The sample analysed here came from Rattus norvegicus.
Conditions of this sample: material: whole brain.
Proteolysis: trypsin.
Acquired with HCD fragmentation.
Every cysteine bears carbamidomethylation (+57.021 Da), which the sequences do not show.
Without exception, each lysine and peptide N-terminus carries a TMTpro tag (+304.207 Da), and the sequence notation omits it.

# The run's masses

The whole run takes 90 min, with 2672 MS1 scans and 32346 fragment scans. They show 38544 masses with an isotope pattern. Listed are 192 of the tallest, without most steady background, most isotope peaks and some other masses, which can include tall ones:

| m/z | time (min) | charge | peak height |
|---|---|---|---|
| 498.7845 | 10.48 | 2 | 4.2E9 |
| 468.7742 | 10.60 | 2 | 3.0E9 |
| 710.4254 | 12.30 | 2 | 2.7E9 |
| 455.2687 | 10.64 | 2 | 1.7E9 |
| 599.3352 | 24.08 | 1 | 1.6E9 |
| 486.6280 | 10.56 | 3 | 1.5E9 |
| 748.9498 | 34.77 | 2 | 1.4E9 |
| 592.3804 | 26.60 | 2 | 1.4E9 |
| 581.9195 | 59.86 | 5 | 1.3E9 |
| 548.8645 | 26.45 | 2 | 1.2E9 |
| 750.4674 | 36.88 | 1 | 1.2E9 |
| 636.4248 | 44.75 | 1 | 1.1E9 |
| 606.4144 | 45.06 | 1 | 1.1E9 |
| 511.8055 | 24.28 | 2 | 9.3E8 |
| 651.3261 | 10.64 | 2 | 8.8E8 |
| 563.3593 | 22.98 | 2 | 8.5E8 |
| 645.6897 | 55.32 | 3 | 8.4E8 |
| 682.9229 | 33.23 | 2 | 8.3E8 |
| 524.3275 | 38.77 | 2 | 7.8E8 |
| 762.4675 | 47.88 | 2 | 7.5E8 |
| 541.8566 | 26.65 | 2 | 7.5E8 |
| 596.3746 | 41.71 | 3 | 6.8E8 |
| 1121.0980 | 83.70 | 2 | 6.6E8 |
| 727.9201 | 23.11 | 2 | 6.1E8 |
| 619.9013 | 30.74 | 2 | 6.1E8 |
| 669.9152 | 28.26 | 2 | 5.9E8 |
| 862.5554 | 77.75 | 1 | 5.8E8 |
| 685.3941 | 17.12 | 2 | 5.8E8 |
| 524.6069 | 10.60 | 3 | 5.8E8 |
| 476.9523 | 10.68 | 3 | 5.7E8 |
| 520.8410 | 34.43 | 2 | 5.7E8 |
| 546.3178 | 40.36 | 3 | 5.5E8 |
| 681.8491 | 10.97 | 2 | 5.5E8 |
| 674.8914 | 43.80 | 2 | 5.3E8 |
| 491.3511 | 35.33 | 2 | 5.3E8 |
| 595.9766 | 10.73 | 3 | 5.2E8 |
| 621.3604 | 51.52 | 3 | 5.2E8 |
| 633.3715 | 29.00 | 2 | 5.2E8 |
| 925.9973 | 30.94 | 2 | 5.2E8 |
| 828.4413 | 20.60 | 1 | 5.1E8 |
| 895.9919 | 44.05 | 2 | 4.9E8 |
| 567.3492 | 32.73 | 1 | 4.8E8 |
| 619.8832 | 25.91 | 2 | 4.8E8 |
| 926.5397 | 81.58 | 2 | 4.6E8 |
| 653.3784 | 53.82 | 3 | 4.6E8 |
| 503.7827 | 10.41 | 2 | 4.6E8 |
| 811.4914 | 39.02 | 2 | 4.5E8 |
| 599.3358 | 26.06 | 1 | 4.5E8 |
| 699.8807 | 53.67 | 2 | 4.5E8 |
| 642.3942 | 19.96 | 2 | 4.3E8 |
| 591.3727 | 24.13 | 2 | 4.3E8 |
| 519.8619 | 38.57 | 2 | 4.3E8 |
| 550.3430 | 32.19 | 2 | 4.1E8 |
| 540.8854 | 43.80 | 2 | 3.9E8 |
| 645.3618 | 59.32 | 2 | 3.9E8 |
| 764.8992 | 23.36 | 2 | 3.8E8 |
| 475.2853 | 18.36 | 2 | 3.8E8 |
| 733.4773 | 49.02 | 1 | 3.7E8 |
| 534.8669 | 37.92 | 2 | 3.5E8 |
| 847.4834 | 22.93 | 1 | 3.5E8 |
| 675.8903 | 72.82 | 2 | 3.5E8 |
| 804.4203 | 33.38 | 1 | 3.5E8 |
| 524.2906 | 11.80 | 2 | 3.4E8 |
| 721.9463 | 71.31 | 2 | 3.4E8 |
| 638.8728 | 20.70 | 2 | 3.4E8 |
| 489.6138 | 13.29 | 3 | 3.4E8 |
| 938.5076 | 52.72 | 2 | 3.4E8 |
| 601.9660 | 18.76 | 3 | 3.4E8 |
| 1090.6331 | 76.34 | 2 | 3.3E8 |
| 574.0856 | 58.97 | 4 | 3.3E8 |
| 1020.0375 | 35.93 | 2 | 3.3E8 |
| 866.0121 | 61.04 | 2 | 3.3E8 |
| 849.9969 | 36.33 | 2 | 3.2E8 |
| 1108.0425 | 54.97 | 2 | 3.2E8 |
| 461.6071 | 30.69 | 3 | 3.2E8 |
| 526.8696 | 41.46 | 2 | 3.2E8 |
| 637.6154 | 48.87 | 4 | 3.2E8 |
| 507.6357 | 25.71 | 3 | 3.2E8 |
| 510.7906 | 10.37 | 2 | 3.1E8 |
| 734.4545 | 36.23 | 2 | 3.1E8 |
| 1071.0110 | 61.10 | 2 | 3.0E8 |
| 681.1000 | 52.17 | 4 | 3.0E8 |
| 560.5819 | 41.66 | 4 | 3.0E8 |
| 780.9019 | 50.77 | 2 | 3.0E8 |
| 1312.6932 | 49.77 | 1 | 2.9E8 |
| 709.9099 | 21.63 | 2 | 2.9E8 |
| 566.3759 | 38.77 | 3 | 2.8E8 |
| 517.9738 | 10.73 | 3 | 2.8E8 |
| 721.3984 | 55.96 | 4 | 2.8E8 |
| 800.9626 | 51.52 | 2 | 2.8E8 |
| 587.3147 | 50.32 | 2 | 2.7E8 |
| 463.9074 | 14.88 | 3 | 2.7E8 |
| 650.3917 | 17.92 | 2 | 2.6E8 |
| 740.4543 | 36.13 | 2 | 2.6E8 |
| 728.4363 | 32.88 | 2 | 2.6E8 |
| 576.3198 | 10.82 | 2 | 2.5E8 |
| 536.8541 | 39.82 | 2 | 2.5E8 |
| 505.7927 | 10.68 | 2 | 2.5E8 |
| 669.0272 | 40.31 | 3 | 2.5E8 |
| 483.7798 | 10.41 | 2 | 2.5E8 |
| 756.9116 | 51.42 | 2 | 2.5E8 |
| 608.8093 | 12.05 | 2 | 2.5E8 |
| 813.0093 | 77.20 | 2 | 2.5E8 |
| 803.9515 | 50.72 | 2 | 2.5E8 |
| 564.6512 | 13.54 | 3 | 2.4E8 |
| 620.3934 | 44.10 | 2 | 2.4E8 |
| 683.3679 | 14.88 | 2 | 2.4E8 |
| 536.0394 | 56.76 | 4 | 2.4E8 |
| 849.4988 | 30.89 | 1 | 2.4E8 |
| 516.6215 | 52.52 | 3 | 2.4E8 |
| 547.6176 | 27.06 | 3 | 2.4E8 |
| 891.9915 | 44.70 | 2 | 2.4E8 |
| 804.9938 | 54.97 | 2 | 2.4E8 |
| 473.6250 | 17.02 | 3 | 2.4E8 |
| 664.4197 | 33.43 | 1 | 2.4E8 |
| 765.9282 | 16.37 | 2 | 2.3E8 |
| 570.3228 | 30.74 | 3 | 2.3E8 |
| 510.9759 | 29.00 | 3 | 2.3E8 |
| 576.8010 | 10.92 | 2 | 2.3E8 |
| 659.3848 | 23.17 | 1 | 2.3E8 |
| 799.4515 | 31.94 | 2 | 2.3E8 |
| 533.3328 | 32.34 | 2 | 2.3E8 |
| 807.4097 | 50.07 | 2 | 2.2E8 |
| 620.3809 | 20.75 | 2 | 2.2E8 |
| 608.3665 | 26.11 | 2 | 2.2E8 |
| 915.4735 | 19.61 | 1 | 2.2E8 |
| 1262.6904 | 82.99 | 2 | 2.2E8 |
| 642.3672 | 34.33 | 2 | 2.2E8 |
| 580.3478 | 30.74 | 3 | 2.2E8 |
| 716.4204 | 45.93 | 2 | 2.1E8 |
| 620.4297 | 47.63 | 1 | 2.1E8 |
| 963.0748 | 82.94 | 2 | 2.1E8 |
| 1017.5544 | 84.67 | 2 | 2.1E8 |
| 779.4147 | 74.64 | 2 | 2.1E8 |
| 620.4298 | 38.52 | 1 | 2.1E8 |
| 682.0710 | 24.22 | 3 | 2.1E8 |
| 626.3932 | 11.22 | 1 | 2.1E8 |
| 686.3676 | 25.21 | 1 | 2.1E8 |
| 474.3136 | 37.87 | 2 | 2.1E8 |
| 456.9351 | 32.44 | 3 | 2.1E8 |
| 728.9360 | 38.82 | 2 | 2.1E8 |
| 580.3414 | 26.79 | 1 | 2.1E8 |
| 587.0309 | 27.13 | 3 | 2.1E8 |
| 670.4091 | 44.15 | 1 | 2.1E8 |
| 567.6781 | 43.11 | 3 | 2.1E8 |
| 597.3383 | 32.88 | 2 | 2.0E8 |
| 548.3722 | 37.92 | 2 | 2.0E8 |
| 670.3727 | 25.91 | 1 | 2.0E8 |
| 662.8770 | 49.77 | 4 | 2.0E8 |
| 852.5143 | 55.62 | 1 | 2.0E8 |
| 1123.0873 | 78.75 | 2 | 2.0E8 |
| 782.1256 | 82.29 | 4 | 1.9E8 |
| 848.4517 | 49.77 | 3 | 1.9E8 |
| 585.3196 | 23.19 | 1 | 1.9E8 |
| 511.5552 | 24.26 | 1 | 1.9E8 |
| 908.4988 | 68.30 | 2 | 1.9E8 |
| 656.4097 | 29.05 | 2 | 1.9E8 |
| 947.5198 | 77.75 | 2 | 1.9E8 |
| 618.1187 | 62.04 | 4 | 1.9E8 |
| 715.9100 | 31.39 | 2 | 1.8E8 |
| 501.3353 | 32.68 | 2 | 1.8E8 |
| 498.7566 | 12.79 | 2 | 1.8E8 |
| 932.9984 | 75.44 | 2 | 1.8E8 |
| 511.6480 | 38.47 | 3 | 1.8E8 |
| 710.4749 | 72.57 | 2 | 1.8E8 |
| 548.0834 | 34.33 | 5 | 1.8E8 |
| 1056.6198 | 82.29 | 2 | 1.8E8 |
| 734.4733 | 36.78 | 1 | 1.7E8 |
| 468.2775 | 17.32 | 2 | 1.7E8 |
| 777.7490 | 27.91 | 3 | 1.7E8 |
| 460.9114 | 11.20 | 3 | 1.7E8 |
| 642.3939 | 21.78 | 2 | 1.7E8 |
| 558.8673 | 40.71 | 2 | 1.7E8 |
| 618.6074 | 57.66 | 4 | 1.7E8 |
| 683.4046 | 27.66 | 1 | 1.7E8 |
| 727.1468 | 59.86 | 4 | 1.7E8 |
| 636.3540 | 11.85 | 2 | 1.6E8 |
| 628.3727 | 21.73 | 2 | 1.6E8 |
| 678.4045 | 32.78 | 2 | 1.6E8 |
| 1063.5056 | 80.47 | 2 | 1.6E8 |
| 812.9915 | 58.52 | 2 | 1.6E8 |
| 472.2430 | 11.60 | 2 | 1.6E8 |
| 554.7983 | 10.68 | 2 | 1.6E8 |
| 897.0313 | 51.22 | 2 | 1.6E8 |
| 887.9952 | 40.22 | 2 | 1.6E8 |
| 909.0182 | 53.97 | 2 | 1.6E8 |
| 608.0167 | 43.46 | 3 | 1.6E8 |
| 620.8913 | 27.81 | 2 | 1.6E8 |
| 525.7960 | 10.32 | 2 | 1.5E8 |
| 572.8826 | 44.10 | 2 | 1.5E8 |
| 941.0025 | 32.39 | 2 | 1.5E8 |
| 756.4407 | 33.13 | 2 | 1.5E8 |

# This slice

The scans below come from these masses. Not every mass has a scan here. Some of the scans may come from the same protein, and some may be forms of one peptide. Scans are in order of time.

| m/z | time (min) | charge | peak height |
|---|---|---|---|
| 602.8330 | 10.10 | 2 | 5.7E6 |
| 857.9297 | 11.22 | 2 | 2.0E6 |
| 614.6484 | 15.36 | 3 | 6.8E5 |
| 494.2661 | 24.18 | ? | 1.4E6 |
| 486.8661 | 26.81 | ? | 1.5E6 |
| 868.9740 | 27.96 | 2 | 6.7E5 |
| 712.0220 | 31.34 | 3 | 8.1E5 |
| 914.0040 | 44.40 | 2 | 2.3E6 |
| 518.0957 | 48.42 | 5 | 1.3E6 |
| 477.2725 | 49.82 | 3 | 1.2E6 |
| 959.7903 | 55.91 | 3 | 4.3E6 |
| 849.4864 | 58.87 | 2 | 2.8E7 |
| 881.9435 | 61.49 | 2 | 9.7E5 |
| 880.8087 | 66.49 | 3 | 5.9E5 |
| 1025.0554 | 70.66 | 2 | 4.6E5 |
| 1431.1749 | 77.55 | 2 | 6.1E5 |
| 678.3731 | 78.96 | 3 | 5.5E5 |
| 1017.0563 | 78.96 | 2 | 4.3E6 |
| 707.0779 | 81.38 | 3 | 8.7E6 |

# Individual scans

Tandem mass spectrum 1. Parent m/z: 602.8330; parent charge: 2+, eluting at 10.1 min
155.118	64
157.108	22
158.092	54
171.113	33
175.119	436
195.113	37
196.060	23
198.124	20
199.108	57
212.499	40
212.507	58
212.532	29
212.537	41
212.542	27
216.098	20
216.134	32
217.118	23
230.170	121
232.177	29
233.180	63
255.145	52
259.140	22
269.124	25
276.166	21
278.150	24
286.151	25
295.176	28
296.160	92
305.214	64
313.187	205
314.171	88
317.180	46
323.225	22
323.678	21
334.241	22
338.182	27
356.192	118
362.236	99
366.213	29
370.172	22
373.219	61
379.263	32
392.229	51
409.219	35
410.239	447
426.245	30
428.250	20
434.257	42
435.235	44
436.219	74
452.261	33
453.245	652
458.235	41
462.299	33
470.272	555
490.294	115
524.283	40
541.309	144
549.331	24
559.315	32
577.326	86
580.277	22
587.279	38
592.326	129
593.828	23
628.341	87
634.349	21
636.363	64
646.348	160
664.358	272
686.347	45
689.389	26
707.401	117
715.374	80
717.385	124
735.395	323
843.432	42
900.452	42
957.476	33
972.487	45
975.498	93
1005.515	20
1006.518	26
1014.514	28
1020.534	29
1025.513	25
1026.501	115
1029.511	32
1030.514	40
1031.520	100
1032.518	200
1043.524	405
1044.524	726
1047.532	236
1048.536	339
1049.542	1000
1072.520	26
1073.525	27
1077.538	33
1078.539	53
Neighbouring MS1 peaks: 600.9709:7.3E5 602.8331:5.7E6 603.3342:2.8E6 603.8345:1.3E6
Leading candidate: GQSSAPPTR (0.99)
Fragment ions: y1-18 = 157.108; y1-17 = 158.092; y1 = 175.119; y2-17 = 259.140; y2 = 276.166; int. PPT-18 = 278.150; int. PPT = 296.160; whole tag = 305.214; a1 = 334.241; y3-17 = 356.192; b1 = 362.236; y3 = 373.219; y4-18 = 452.261; y4-17 = 453.245; a2 = 462.299; y4 = 470.272; b2 = 490.294; y5-17 = 524.283; y5 = 541.309; a3 = 549.331; b3-18 = 559.315; b3 = 577.326; precursor-18(2+) = 593.828; y6 = 628.341; a4 = 636.363; b4-18 = 646.348; b4 = 664.358; a5 = 707.401; y7 = 715.374; b5-18 = 717.385; b5 = 735.395; y8 = 843.432

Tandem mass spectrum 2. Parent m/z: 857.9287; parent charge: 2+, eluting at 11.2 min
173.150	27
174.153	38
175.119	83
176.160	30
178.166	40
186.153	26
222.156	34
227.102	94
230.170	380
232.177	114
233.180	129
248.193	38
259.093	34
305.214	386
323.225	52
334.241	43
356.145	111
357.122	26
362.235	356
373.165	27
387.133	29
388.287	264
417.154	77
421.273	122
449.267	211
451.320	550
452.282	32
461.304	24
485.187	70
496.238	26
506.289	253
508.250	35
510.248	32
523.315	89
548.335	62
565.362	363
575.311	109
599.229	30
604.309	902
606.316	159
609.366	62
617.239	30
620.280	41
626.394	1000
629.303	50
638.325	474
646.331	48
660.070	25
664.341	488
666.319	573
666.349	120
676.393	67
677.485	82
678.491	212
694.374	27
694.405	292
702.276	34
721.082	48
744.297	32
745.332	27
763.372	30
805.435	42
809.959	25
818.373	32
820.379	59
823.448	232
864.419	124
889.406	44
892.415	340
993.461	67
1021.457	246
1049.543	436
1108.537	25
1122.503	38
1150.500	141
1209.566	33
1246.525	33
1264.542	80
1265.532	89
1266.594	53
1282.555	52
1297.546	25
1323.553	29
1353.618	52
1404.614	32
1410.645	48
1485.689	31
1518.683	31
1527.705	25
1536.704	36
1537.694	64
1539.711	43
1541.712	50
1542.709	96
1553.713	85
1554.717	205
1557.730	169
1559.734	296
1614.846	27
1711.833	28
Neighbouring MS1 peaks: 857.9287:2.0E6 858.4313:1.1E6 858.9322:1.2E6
Leading candidate: GSGCPEEENK (0.99)
Fragment ions: whole tag = 305.214; a1 = 334.241; int. PEE = 356.145; b1 = 362.235; int. CPE = 387.133; a2 = 421.273; b2 = 449.267; y1 = 451.320; int. PEEE = 485.187; b3 = 506.289; y2-17 = 548.335; y2 = 565.362; int. PEEEN = 599.229; a4 = 638.325; b4 = 666.319; y3-18 = 676.393; y3 = 694.405; b5 = 763.372; y4-18 = 805.435; y4 = 823.448; a6 = 864.419; b6 = 892.415; a7 = 993.461; b7 = 1021.457; y6 = 1049.543; a8 = 1122.503; b8 = 1150.500; y7 = 1209.566; b9-18 = 1246.525; b9 = 1264.542; y8 = 1266.594; y9 = 1353.618

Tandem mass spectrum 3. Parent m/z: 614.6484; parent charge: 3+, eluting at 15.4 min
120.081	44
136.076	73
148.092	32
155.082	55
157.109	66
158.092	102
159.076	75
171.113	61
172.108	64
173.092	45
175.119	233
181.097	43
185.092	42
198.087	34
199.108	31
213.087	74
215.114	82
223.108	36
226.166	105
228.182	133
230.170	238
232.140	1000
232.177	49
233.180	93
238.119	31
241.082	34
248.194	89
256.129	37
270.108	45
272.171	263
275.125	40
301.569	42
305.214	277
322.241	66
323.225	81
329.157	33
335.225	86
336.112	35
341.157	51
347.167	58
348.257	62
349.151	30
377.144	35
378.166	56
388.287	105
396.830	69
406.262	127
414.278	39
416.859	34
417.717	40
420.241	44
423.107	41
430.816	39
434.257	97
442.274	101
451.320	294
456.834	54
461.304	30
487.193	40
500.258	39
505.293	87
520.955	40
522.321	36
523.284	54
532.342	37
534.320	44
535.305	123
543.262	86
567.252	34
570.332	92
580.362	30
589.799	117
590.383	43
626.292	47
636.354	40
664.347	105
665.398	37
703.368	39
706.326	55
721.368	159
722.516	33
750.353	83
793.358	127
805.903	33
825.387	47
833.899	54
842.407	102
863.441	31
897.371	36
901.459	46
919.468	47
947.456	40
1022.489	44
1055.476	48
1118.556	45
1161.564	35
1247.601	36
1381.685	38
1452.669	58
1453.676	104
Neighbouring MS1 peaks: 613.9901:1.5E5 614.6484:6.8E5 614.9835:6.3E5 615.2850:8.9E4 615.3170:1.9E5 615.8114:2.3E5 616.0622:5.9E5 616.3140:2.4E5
Leading candidate: TEEGPTLSYGRDGR (0.99)
Fragment ions: imm(Y) = 136.076; y1-18 = 157.109; y1-17 = 158.092; y1 = 175.119; y2-17 = 215.114; y2 = 232.140; int. GPT-18 = 238.119; int. GPT = 256.129; whole tag = 305.214; y3-18 = 329.157; y3 = 347.167; b1 = 406.262; b2 = 535.305; y5-17 = 543.262; y11(2+) = 589.799; a3 = 636.354; b3 = 664.347; y6-17 = 706.326; b4 = 721.368; y7-17 = 793.358; b12(2+) = 805.903; b6-18 = 901.459; b6 = 919.468; y11-17 = 1161.564

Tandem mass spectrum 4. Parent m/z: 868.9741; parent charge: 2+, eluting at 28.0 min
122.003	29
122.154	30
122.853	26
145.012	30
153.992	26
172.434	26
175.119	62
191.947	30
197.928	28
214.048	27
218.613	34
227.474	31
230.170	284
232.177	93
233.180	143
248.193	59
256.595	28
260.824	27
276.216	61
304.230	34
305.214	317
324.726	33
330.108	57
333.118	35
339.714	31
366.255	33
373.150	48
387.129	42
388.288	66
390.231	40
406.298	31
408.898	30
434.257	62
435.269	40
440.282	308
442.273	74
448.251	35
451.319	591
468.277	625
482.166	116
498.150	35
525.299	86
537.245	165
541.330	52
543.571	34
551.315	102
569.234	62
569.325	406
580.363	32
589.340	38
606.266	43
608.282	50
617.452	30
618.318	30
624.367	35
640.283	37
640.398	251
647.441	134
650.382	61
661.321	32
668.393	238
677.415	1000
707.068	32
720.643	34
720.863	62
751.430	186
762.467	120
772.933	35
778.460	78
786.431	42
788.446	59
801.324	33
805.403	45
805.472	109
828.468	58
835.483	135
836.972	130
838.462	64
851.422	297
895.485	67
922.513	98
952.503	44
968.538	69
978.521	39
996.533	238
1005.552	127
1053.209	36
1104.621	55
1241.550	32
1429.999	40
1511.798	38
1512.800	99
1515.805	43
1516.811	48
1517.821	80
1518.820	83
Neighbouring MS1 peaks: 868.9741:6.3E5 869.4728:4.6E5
Leading candidate: YTVM(+15.99)SGTPEK (0.99)
Fragment ions: whole tag = 305.214; a1 = 440.282; y1 = 451.319; b1 = 468.277; a2 = 541.330; b2-18 = 551.315; b2 = 569.325; y2 = 580.363; a3 = 640.398; b3-18 = 650.382; b3 = 668.393; y3 = 677.415; b4-64 = 751.430; y4 = 778.460; y5 = 835.483; precursor-64(2+) = 836.972; b5-64 = 838.462; b6-64 = 895.485; y6 = 922.513; b7-64 = 996.533; y7-64 = 1005.552; y8-64 = 1104.621

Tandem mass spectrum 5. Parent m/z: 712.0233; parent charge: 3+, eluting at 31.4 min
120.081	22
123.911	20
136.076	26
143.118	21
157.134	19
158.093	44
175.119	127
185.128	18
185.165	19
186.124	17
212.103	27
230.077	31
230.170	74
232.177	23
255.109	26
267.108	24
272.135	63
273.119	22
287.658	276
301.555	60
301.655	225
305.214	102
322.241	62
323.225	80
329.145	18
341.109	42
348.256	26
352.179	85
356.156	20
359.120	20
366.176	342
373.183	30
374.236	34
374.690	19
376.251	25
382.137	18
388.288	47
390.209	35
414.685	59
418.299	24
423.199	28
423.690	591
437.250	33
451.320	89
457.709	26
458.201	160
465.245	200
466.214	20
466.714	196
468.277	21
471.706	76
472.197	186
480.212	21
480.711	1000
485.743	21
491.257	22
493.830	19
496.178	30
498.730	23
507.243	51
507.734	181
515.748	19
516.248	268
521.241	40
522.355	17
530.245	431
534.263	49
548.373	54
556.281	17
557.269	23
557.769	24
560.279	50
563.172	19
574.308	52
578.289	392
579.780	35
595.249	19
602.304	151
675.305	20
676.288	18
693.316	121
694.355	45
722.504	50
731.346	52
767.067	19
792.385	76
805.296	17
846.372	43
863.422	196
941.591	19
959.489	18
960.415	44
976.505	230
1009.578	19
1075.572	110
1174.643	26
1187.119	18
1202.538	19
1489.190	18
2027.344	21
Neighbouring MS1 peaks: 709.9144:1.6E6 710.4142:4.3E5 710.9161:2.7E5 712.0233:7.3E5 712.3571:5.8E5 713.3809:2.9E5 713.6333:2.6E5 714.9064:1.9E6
Leading candidate: CHEDNVVLAVDSTTNR (0.99)
Fragment ions: int. LA-28 = 157.134; y1-17 = 158.093; y1 = 175.119; int. LA = 185.128; int. DN = 230.077; int. HE = 267.108; y2-17 = 272.135; b2(2+) = 301.655; whole tag = 305.214; int. DNV = 329.145; int. EDN-18 = 341.109; int. EDN = 359.120; b3(2+) = 366.176; y3-17 = 373.183; int. HED = 382.137; y3 = 390.209; b4-18(2+) = 414.685; b4(2+) = 423.690; a1 = 437.250; b1 = 465.245; b5-18(2+) = 471.706; b5-17(2+) = 472.197; b5(2+) = 480.711; y4 = 491.257; int. HEDN = 496.178; b6-18(2+) = 521.241; b6(2+) = 530.245; y5-18 = 560.279; a2 = 574.308; y5 = 578.289; b7(2+) = 579.780; b2 = 602.304; y6-18 = 675.305; y6-17 = 676.288; y6 = 693.316; b3 = 731.346; y7 = 792.385; b4 = 846.372; y8 = 863.422; b5 = 960.415; y9 = 976.505; y10 = 1075.572; y11 = 1174.643

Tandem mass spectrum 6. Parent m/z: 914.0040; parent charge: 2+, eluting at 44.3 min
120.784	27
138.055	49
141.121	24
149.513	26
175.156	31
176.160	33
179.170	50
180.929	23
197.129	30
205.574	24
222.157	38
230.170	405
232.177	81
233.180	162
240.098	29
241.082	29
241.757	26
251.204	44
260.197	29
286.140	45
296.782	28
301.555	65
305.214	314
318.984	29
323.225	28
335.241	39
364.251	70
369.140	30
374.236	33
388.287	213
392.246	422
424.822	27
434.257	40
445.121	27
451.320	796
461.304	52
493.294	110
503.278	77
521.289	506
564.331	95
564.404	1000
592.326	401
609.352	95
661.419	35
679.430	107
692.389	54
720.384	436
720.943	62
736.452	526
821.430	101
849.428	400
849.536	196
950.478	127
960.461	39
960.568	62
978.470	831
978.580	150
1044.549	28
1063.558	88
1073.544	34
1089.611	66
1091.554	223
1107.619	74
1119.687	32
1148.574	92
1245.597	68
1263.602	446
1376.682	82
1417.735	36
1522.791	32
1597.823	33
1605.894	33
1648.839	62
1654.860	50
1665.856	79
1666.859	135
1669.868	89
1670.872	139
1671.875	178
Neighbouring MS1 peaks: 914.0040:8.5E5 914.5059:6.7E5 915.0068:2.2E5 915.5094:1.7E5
Leading candidate: SEAQEEIGDLK (0.99)
Fragment ions: int. IGD = 286.140; whole tag = 305.214; a1 = 364.251; b1 = 392.246; y1 = 451.320; a2 = 493.294; b2-18 = 503.278; b2 = 521.289; a3 = 564.331; y2 = 564.404; b3 = 592.326; y3-18 = 661.419; y3 = 679.430; a4 = 692.389; b4 = 720.384; y4 = 736.452; a5 = 821.430; b5 = 849.428; y5 = 849.536; a6 = 950.478; b6-18 = 960.461; y6-18 = 960.568; b6 = 978.470; y6 = 978.580; a7 = 1063.558; b7-18 = 1073.544; y7-18 = 1089.611; b7 = 1091.554; y7 = 1107.619; b8 = 1148.574; b9-18 = 1245.597; b9 = 1263.602; b10 = 1376.682

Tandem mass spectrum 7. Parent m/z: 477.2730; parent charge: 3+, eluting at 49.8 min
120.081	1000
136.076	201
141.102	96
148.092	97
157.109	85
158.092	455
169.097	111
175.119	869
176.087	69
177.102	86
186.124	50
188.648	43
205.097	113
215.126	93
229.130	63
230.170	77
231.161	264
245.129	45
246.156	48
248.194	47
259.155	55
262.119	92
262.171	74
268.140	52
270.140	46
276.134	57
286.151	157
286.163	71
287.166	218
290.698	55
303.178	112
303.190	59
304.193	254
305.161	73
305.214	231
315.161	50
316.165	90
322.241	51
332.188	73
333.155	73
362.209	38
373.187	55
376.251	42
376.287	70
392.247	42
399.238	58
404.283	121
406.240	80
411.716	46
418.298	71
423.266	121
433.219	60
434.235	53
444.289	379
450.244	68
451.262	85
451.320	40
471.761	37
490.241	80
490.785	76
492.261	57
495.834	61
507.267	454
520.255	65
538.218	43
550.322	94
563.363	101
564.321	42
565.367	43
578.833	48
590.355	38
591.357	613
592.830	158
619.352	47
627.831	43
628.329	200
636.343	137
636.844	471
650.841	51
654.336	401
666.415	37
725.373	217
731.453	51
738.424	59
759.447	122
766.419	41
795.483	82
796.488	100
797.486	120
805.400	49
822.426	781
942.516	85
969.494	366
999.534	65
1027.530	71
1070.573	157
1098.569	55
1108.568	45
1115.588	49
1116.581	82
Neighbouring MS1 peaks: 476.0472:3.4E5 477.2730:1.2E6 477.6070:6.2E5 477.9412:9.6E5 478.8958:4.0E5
Leading candidate: RFPAFGFGAR (0.99)
Fragment ions: imm(F) = 120.081; int. PA-28 = 141.102; y1-18 = 157.109; y1-17 = 158.092; int. PA = 169.097; y1 = 175.119; int. FG-28 = 177.102; int. FG = 205.097; y2-17 = 229.130; b1(2+) = 231.161; int. FP = 245.129; y2 = 246.156; int. GFG = 262.119; int. AFG = 276.134; y3-17 = 286.151; y3 = 303.178; whole tag = 305.214; int. FPA = 316.165; int. GFGA = 333.155; int. PAFG = 373.187; y8(2+) = 411.716; y4-17 = 433.219; y4 = 450.244; y5-17 = 490.241; b6(2+) = 490.785; y5 = 507.267; int. PAFGF = 520.255; b7(2+) = 564.321; b2-17 = 591.357; b8(2+) = 592.830; y6 = 654.336; y7 = 725.373; b4-17 = 759.447; y8-17 = 805.400; y8 = 822.426; y9 = 969.494

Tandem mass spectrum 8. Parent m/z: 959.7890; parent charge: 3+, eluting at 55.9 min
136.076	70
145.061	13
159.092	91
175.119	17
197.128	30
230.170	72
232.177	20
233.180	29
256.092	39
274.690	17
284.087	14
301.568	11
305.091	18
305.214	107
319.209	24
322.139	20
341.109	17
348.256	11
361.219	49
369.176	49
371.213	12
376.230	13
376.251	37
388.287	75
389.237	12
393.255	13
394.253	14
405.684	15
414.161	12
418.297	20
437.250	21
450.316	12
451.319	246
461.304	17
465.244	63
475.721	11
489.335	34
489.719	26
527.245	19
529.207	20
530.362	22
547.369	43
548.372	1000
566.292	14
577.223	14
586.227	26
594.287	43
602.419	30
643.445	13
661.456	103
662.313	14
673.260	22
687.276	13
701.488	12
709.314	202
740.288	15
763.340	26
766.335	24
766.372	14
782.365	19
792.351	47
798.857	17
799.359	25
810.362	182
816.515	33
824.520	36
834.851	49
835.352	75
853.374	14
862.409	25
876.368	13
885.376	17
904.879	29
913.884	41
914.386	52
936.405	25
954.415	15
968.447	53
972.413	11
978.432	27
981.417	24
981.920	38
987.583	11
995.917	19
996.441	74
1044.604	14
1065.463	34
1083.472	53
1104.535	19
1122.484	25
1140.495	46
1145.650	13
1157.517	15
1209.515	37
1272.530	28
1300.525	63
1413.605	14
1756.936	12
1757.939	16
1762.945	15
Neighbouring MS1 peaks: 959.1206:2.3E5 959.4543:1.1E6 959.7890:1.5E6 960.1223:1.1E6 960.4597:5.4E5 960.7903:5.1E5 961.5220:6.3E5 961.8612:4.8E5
Leading candidate: CEDTWSGCIM(+15.99)GDTGYYLPK (0.99)
Fragment ions: imm(Y) = 136.076; int. SG = 145.061; imm(W) = 159.092; y2(2+) = 274.690; int. SGC = 305.091; whole tag = 305.214; int. TGY = 322.139; a1 = 437.250; y1 = 451.319; b1 = 465.244; y2-18 = 530.362; y2 = 548.372; a2 = 566.292; b2 = 594.287; y3-18 = 643.445; y3 = 661.456; b3 = 709.314; a4 = 782.365; b4-18 = 792.351; b4 = 810.362; y4 = 824.520; a5 = 968.447; b5-18 = 978.432; y5 = 987.583; b5 = 996.441; y6 = 1044.604; b6-18 = 1065.463; b6 = 1083.472; b7-18 = 1122.484; b7 = 1140.495; y7 = 1145.650; a8 = 1272.530; b8 = 1300.525; b9 = 1413.605
Probable second peptide in the scan: AILVDLEPGTMDSVR, 2+, precursor 960.52. Ions: y1 = 175.119; y3 = 361.219; b2 = 489.335; b3 = 602.419; b4 = 701.488; b5 = 816.515; y8 = 862.409; y10 = 1104.535

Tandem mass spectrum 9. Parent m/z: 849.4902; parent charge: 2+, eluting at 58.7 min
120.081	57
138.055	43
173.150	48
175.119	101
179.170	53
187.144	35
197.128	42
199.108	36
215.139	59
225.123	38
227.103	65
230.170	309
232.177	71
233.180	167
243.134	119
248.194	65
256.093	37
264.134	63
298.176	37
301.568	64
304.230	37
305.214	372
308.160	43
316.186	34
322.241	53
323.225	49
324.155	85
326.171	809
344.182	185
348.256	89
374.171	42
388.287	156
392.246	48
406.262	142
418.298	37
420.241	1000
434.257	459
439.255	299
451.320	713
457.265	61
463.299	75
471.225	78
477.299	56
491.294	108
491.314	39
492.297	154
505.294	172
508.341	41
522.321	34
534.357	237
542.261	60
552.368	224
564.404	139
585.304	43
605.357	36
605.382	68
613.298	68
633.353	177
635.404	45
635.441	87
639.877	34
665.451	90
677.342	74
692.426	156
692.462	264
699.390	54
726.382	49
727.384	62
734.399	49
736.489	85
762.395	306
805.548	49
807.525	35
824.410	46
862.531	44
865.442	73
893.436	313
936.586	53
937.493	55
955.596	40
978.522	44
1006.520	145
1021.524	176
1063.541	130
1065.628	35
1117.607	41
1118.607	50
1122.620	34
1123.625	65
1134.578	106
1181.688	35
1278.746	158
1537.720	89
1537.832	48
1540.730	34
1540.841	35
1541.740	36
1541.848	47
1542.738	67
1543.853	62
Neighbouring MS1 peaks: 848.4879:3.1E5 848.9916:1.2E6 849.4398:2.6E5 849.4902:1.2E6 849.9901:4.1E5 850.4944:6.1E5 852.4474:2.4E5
Leading candidate: EAQEMIGALK (0.99)
Fragment ions: whole tag = 305.214; int. EMI = 374.171; a1 = 406.262; b1 = 434.257; y1 = 451.320; a2 = 477.299; b2 = 505.294; y2 = 564.404; a3 = 605.357; b3 = 633.353; y3 = 635.441; y4 = 692.462; a4 = 734.399; b4 = 762.395; y5 = 805.548; a5 = 865.442; b5 = 893.436; y6 = 936.586; a6 = 978.522; b6 = 1006.520; b7 = 1063.541; y7 = 1065.628; b8 = 1134.578

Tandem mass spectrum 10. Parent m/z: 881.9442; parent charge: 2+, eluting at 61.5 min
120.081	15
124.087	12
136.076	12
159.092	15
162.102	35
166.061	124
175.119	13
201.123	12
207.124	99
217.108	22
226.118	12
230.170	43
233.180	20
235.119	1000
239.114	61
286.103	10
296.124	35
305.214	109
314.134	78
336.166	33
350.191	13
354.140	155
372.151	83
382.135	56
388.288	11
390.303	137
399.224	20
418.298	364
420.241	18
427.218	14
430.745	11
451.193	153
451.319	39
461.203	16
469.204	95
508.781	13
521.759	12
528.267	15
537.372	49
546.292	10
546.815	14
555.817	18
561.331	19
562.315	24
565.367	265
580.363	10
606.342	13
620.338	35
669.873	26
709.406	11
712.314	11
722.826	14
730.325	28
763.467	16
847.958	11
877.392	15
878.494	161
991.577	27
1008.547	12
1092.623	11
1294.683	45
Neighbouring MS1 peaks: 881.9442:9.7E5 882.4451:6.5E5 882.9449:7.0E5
Leading candidate: LFPTDITSDPHTD (0.99)
Fragment ions: imm(F) = 120.081; int. PH-28 = 207.124; int. PH = 235.119; int. HT = 239.114; int. PTD-18 = 296.124; whole tag = 305.214; int. PTD = 314.134; int. PHT = 336.166; y3-18 = 354.140; y3 = 372.151; a1 = 390.303; b1 = 418.298; int. PTDI = 427.218; y4-18 = 451.193; int. FPTD = 461.203; y4 = 469.204; int. PTDIT = 528.267; a2 = 537.372; b2 = 565.367; b4 = 763.467; b5 = 878.494; b6 = 991.577; b7 = 1092.623; b9 = 1294.683

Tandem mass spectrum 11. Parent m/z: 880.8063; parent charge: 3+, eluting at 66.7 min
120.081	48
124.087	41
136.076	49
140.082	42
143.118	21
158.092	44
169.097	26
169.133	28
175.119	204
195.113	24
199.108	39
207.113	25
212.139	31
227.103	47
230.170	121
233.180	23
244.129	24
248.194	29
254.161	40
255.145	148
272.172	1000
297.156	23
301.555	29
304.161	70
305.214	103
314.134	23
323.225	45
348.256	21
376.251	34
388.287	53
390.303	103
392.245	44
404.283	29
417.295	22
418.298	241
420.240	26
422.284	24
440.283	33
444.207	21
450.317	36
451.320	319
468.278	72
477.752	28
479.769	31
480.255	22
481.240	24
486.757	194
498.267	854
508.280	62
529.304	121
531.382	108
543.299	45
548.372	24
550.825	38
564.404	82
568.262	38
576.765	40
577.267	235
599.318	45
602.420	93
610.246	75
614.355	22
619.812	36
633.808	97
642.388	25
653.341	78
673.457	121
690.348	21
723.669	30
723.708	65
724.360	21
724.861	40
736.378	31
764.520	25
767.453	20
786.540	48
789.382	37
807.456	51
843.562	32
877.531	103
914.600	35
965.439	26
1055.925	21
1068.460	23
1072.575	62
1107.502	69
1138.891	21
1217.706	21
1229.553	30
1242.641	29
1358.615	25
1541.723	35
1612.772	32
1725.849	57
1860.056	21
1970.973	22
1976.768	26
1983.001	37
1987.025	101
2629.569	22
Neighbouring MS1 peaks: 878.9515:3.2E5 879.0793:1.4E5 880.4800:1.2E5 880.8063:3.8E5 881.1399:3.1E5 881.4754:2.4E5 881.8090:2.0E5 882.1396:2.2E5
Leading candidate: LIAALGAYTAQRPPGENDPEPR (0.99)
Fragment ions: imm(Y) = 136.076; y1-17 = 158.092; y1 = 175.119; int. PP = 195.113; int. PE-28 = 199.108; int. PE = 227.103; y2-18 = 254.161; y2-17 = 255.145; y2 = 272.172; whole tag = 305.214; a1 = 390.303; b1 = 418.298; y4-18 = 480.255; y4-17 = 481.240; y4 = 498.267; b2 = 531.382; b3 = 602.420; int. PPGEND = 610.246; b4 = 673.457; b12(2+) = 767.453; b5 = 786.540; b6 = 843.562; b7 = 914.600; y10 = 1107.502

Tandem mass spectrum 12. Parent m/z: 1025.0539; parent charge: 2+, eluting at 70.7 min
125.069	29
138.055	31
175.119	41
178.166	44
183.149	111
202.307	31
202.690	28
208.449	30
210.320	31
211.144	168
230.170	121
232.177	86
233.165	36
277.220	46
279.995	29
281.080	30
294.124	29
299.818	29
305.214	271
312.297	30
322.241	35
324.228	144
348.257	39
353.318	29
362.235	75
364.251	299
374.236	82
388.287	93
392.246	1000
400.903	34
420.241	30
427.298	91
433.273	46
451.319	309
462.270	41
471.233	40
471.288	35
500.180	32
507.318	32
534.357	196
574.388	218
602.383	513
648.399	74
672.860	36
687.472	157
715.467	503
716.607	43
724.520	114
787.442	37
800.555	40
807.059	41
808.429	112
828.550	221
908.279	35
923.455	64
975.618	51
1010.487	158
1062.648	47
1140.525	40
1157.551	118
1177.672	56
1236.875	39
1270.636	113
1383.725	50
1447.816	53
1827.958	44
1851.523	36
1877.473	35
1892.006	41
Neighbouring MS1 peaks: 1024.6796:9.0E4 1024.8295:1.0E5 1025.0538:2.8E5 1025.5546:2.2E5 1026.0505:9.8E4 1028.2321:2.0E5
Leading candidate: SPLIIFSDCNM(+15.99)K (0.99)
Fragment ions: int. PL-28 = 183.149; int. PL = 211.144; whole tag = 305.214; int. PLI = 324.228; a1 = 364.251; b1 = 392.246; y1 = 451.319; b2-18 = 471.288; y2-64 = 534.357; a3 = 574.388; b3 = 602.383; y3-64 = 648.399; a4 = 687.472; b4 = 715.467; a5 = 800.555; y4-64 = 808.429; b5 = 828.550; y5-64 = 923.455; b6 = 975.618; y6-64 = 1010.487; b7 = 1062.648; y7-64 = 1157.551; b8 = 1177.672; y8-64 = 1270.636; y9-64 = 1383.725

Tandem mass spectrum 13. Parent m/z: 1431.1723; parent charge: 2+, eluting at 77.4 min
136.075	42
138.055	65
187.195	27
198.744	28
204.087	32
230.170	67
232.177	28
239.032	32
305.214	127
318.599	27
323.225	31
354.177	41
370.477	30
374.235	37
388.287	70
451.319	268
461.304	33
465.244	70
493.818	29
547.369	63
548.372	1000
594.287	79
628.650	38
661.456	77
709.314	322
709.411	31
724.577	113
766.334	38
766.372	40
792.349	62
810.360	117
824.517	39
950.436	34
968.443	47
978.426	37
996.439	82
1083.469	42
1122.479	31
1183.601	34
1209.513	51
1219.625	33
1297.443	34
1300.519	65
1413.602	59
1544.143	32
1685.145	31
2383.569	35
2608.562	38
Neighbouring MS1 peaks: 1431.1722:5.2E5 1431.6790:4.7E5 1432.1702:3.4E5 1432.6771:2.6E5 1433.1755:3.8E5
Compared with scan 8, the neutral mass is about 16.02 Da lighter. Shared peaks include that scan's b5, b6, b8, b9, y1, y2, y3 and y4.
Leading candidate: CEDTWSGCIMGDTGYYLPK (0.99)
Fragment ions: imm(Y) = 136.075; whole tag = 305.214; y1 = 451.319; b1 = 465.244; y2 = 548.372; b2 = 594.287; y3 = 661.456; b3 = 709.314; b4-18 = 792.349; b4 = 810.360; y4 = 824.517; a5 = 968.443; b5-18 = 978.426; b5 = 996.439; b6 = 1083.469; b7-18 = 1122.479; b8 = 1300.519; b9 = 1413.602

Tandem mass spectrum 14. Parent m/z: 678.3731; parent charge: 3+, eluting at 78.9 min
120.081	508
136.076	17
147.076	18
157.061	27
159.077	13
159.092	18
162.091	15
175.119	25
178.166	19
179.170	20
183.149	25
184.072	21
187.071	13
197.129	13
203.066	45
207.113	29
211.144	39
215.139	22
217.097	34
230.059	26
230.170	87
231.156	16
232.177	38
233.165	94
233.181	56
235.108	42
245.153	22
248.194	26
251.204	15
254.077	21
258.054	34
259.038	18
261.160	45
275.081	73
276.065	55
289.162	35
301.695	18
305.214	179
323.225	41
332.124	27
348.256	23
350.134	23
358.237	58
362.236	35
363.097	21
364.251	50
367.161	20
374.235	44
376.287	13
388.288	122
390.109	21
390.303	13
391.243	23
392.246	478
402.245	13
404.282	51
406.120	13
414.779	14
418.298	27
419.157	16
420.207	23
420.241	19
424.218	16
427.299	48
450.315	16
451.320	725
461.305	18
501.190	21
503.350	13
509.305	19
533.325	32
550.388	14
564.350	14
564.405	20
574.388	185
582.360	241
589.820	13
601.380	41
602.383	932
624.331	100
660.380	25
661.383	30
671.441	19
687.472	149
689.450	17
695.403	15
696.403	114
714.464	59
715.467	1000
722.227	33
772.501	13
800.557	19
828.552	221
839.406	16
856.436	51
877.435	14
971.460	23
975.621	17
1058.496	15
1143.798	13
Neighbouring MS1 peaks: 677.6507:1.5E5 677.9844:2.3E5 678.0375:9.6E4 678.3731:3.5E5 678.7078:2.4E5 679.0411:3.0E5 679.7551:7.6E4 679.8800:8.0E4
Compared with scan 12, the neutral mass is about 16.00 Da lighter. The peaks in common include scan 12's b1, b3, b4, b5, b6 and y1.
Leading candidate: SPLIIFSDCNMK (0.99)
Fragment ions: imm(F) = 120.081; int. PL-28 = 183.149; int. SD = 203.066; int. FS-28 = 207.113; int. PL = 211.144; int. FS-18 = 217.097; int. IF-28 = 233.165; int. FS = 235.108; int. IF = 261.160; int. CN = 275.081; int. DC = 276.065; whole tag = 305.214; int. FSD-18 = 332.124; int. FSD = 350.134; int. SDC = 363.097; a1 = 364.251; int. DCN = 390.109; b1 = 392.246; int. CNM = 406.120; y4-17(2+) = 420.207; y1 = 451.320; a2 = 461.305; y2-18 = 564.350; a3 = 574.388; y2 = 582.360; b3 = 602.383; a4 = 687.472; y3 = 696.403; b4 = 715.467; a5 = 800.557; b5 = 828.552; y4-17 = 839.406; y4 = 856.436; y5 = 971.460; b6 = 975.621; y6 = 1058.496

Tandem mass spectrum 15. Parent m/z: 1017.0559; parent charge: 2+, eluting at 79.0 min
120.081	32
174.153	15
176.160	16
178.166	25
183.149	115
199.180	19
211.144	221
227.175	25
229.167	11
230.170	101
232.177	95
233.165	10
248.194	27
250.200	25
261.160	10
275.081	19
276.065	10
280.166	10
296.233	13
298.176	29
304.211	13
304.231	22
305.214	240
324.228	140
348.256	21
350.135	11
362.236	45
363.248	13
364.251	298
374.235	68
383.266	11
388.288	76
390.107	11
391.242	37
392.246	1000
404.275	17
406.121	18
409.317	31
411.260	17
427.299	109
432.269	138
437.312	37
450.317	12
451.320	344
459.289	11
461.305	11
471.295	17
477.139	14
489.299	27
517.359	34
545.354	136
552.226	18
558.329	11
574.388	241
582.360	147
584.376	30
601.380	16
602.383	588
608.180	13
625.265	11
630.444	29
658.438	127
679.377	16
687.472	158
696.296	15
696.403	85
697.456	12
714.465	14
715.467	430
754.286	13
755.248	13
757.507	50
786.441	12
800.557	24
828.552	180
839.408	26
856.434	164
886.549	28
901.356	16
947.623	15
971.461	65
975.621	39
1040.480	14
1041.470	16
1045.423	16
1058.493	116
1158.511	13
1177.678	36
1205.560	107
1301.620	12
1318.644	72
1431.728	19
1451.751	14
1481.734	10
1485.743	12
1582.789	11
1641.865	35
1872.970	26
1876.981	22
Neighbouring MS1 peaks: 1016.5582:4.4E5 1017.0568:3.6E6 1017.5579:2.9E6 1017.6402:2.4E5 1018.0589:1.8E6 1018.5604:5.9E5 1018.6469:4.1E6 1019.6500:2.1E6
Same neutral mass as scan 14, at another charge and at about the same time. Shared peaks include scan 14's b5, b6, y1, y2, y3, y4, y5 and y6.
Leading candidate: SPLIIFSDCNMK (0.99)
Fragment ions: imm(F) = 120.081; int. PL-28 = 183.149; int. LI-28 = 199.180; int. PL = 211.144; int. LI = 227.175; int. IF-28 = 233.165; int. IF = 261.160; int. CN = 275.081; int. DC = 276.065; whole tag = 305.214; int. PLI = 324.228; int. FSD = 350.135; a1 = 364.251; int. DCN = 390.107; b1 = 392.246; int. CNM = 406.121; int. PLII = 437.312; y1 = 451.320; a2 = 461.305; int. SDCN = 477.139; b2 = 489.299; a3 = 574.388; y2 = 582.360; b3-18 = 584.376; b3 = 602.383; y3-17 = 679.377; a4 = 687.472; y3 = 696.403; b4-18 = 697.456; b4 = 715.467; a5 = 800.557; b5 = 828.552; y4-17 = 839.408; y4 = 856.434; a6 = 947.623; y5 = 971.461; b6 = 975.621; y6-18 = 1040.480; y6-17 = 1041.470; y6 = 1058.493; b8 = 1177.678; y7 = 1205.560; y8-17 = 1301.620; y8 = 1318.644; y9 = 1431.728; b10 = 1451.751; b11 = 1582.789; y11 = 1641.865

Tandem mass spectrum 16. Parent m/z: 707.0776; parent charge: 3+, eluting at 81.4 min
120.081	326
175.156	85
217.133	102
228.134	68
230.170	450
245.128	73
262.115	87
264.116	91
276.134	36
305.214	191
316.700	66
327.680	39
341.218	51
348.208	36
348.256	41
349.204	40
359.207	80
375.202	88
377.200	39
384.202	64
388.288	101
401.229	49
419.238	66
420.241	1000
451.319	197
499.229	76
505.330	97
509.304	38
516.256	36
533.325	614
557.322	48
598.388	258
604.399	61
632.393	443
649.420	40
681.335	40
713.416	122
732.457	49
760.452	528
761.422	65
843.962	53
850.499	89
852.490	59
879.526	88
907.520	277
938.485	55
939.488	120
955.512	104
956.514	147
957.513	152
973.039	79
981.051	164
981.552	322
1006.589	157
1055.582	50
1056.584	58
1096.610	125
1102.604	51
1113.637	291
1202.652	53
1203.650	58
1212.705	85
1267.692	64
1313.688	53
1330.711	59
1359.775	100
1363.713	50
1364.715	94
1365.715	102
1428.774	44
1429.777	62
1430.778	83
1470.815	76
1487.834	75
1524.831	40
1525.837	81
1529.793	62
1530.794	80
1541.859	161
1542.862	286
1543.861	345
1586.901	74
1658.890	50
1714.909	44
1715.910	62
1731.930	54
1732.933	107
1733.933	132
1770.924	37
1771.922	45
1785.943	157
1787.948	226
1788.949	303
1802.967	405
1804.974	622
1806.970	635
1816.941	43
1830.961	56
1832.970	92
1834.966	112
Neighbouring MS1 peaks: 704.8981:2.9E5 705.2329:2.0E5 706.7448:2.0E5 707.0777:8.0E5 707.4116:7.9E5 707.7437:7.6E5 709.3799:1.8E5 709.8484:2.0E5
Leading candidate: DIVQFVPFRDFK (0.99)
Fragment ions: imm(F) = 120.081; whole tag = 305.214; int. IVQ = 341.218; y3-18(2+) = 348.208; int. VQF = 375.202; int. PFR = 401.229; b1 = 420.241; y1 = 451.319; a2 = 505.330; int. PFRD = 516.256; b2 = 533.325; y6(2+) = 557.322; y2 = 598.388; a3 = 604.399; b3 = 632.393; y3 = 713.416; a4 = 732.457; b4 = 760.452; b10(2+) = 761.422; y11(2+) = 850.499; y4-17 = 852.490; a5 = 879.526; b5 = 907.520; b6 = 1006.589; y6-17 = 1096.610; y6 = 1113.637; y7 = 1212.705; y8 = 1359.775; y9-17 = 1470.815; y9 = 1487.834; y10 = 1586.901

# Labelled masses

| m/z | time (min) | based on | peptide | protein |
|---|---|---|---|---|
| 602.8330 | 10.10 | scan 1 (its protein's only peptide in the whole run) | GQSSAPPTR | Map6d1 (rests on one peptide) |
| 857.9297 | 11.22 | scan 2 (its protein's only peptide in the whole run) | GSGCPEEENK | Grik3 (rests on one peptide) |
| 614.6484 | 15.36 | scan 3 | TEEGPTLSYGRDGR | Matr3 |
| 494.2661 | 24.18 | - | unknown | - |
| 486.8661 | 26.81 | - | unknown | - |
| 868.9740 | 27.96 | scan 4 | YTVM(+15.99)SGTPEK | Rapgef4 |
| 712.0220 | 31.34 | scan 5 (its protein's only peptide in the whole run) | CHEDNVVLAVDSTTNR | Eif2b5 (rests on one peptide) |
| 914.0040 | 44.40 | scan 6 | SEAQEEIGDLK | Specc1l |
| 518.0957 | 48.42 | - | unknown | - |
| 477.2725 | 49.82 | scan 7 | RFPAFGFGAR | Cpne6 |
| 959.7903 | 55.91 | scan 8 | CEDTWSGCIM(+15.99)GDTGYYLPK | Adam22 |
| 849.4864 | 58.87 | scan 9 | EAQEMIGALK | Specc1l |
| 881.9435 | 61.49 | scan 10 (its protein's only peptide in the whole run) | LFPTDITSDPHTD | Gtpbp6 (rests on one peptide) |
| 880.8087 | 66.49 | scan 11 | LIAALGAYTAQRPPGENDPEPR | Ptprn2 |
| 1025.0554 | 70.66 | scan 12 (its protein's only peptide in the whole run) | SPLIIFSDCNM(+15.99)K | Aldh9a1 (rests on one peptide) |
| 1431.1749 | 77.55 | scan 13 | CEDTWSGCIMGDTGYYLPK | Adam22 |
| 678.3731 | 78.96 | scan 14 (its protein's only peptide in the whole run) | SPLIIFSDCNMK | Aldh9a1 (rests on one peptide) |
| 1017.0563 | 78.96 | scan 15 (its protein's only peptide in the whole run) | SPLIIFSDCNMK | Aldh9a1 (rests on one peptide) |
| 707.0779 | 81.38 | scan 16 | DIVQFVPFRDFK | Cpne6 |

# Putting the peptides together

- Scans 6 and 9: 2 peptides of Cytospin-A (Specc1l, Q2KN99). These scans cover residues 530-539 and 766-776 of its 1118 residues.
- Scans 7 and 16: 2 peptides of Copine-6 (Cpne6, A6KH05). These scans cover residues 356-365 and 500-511 of its 557 residues.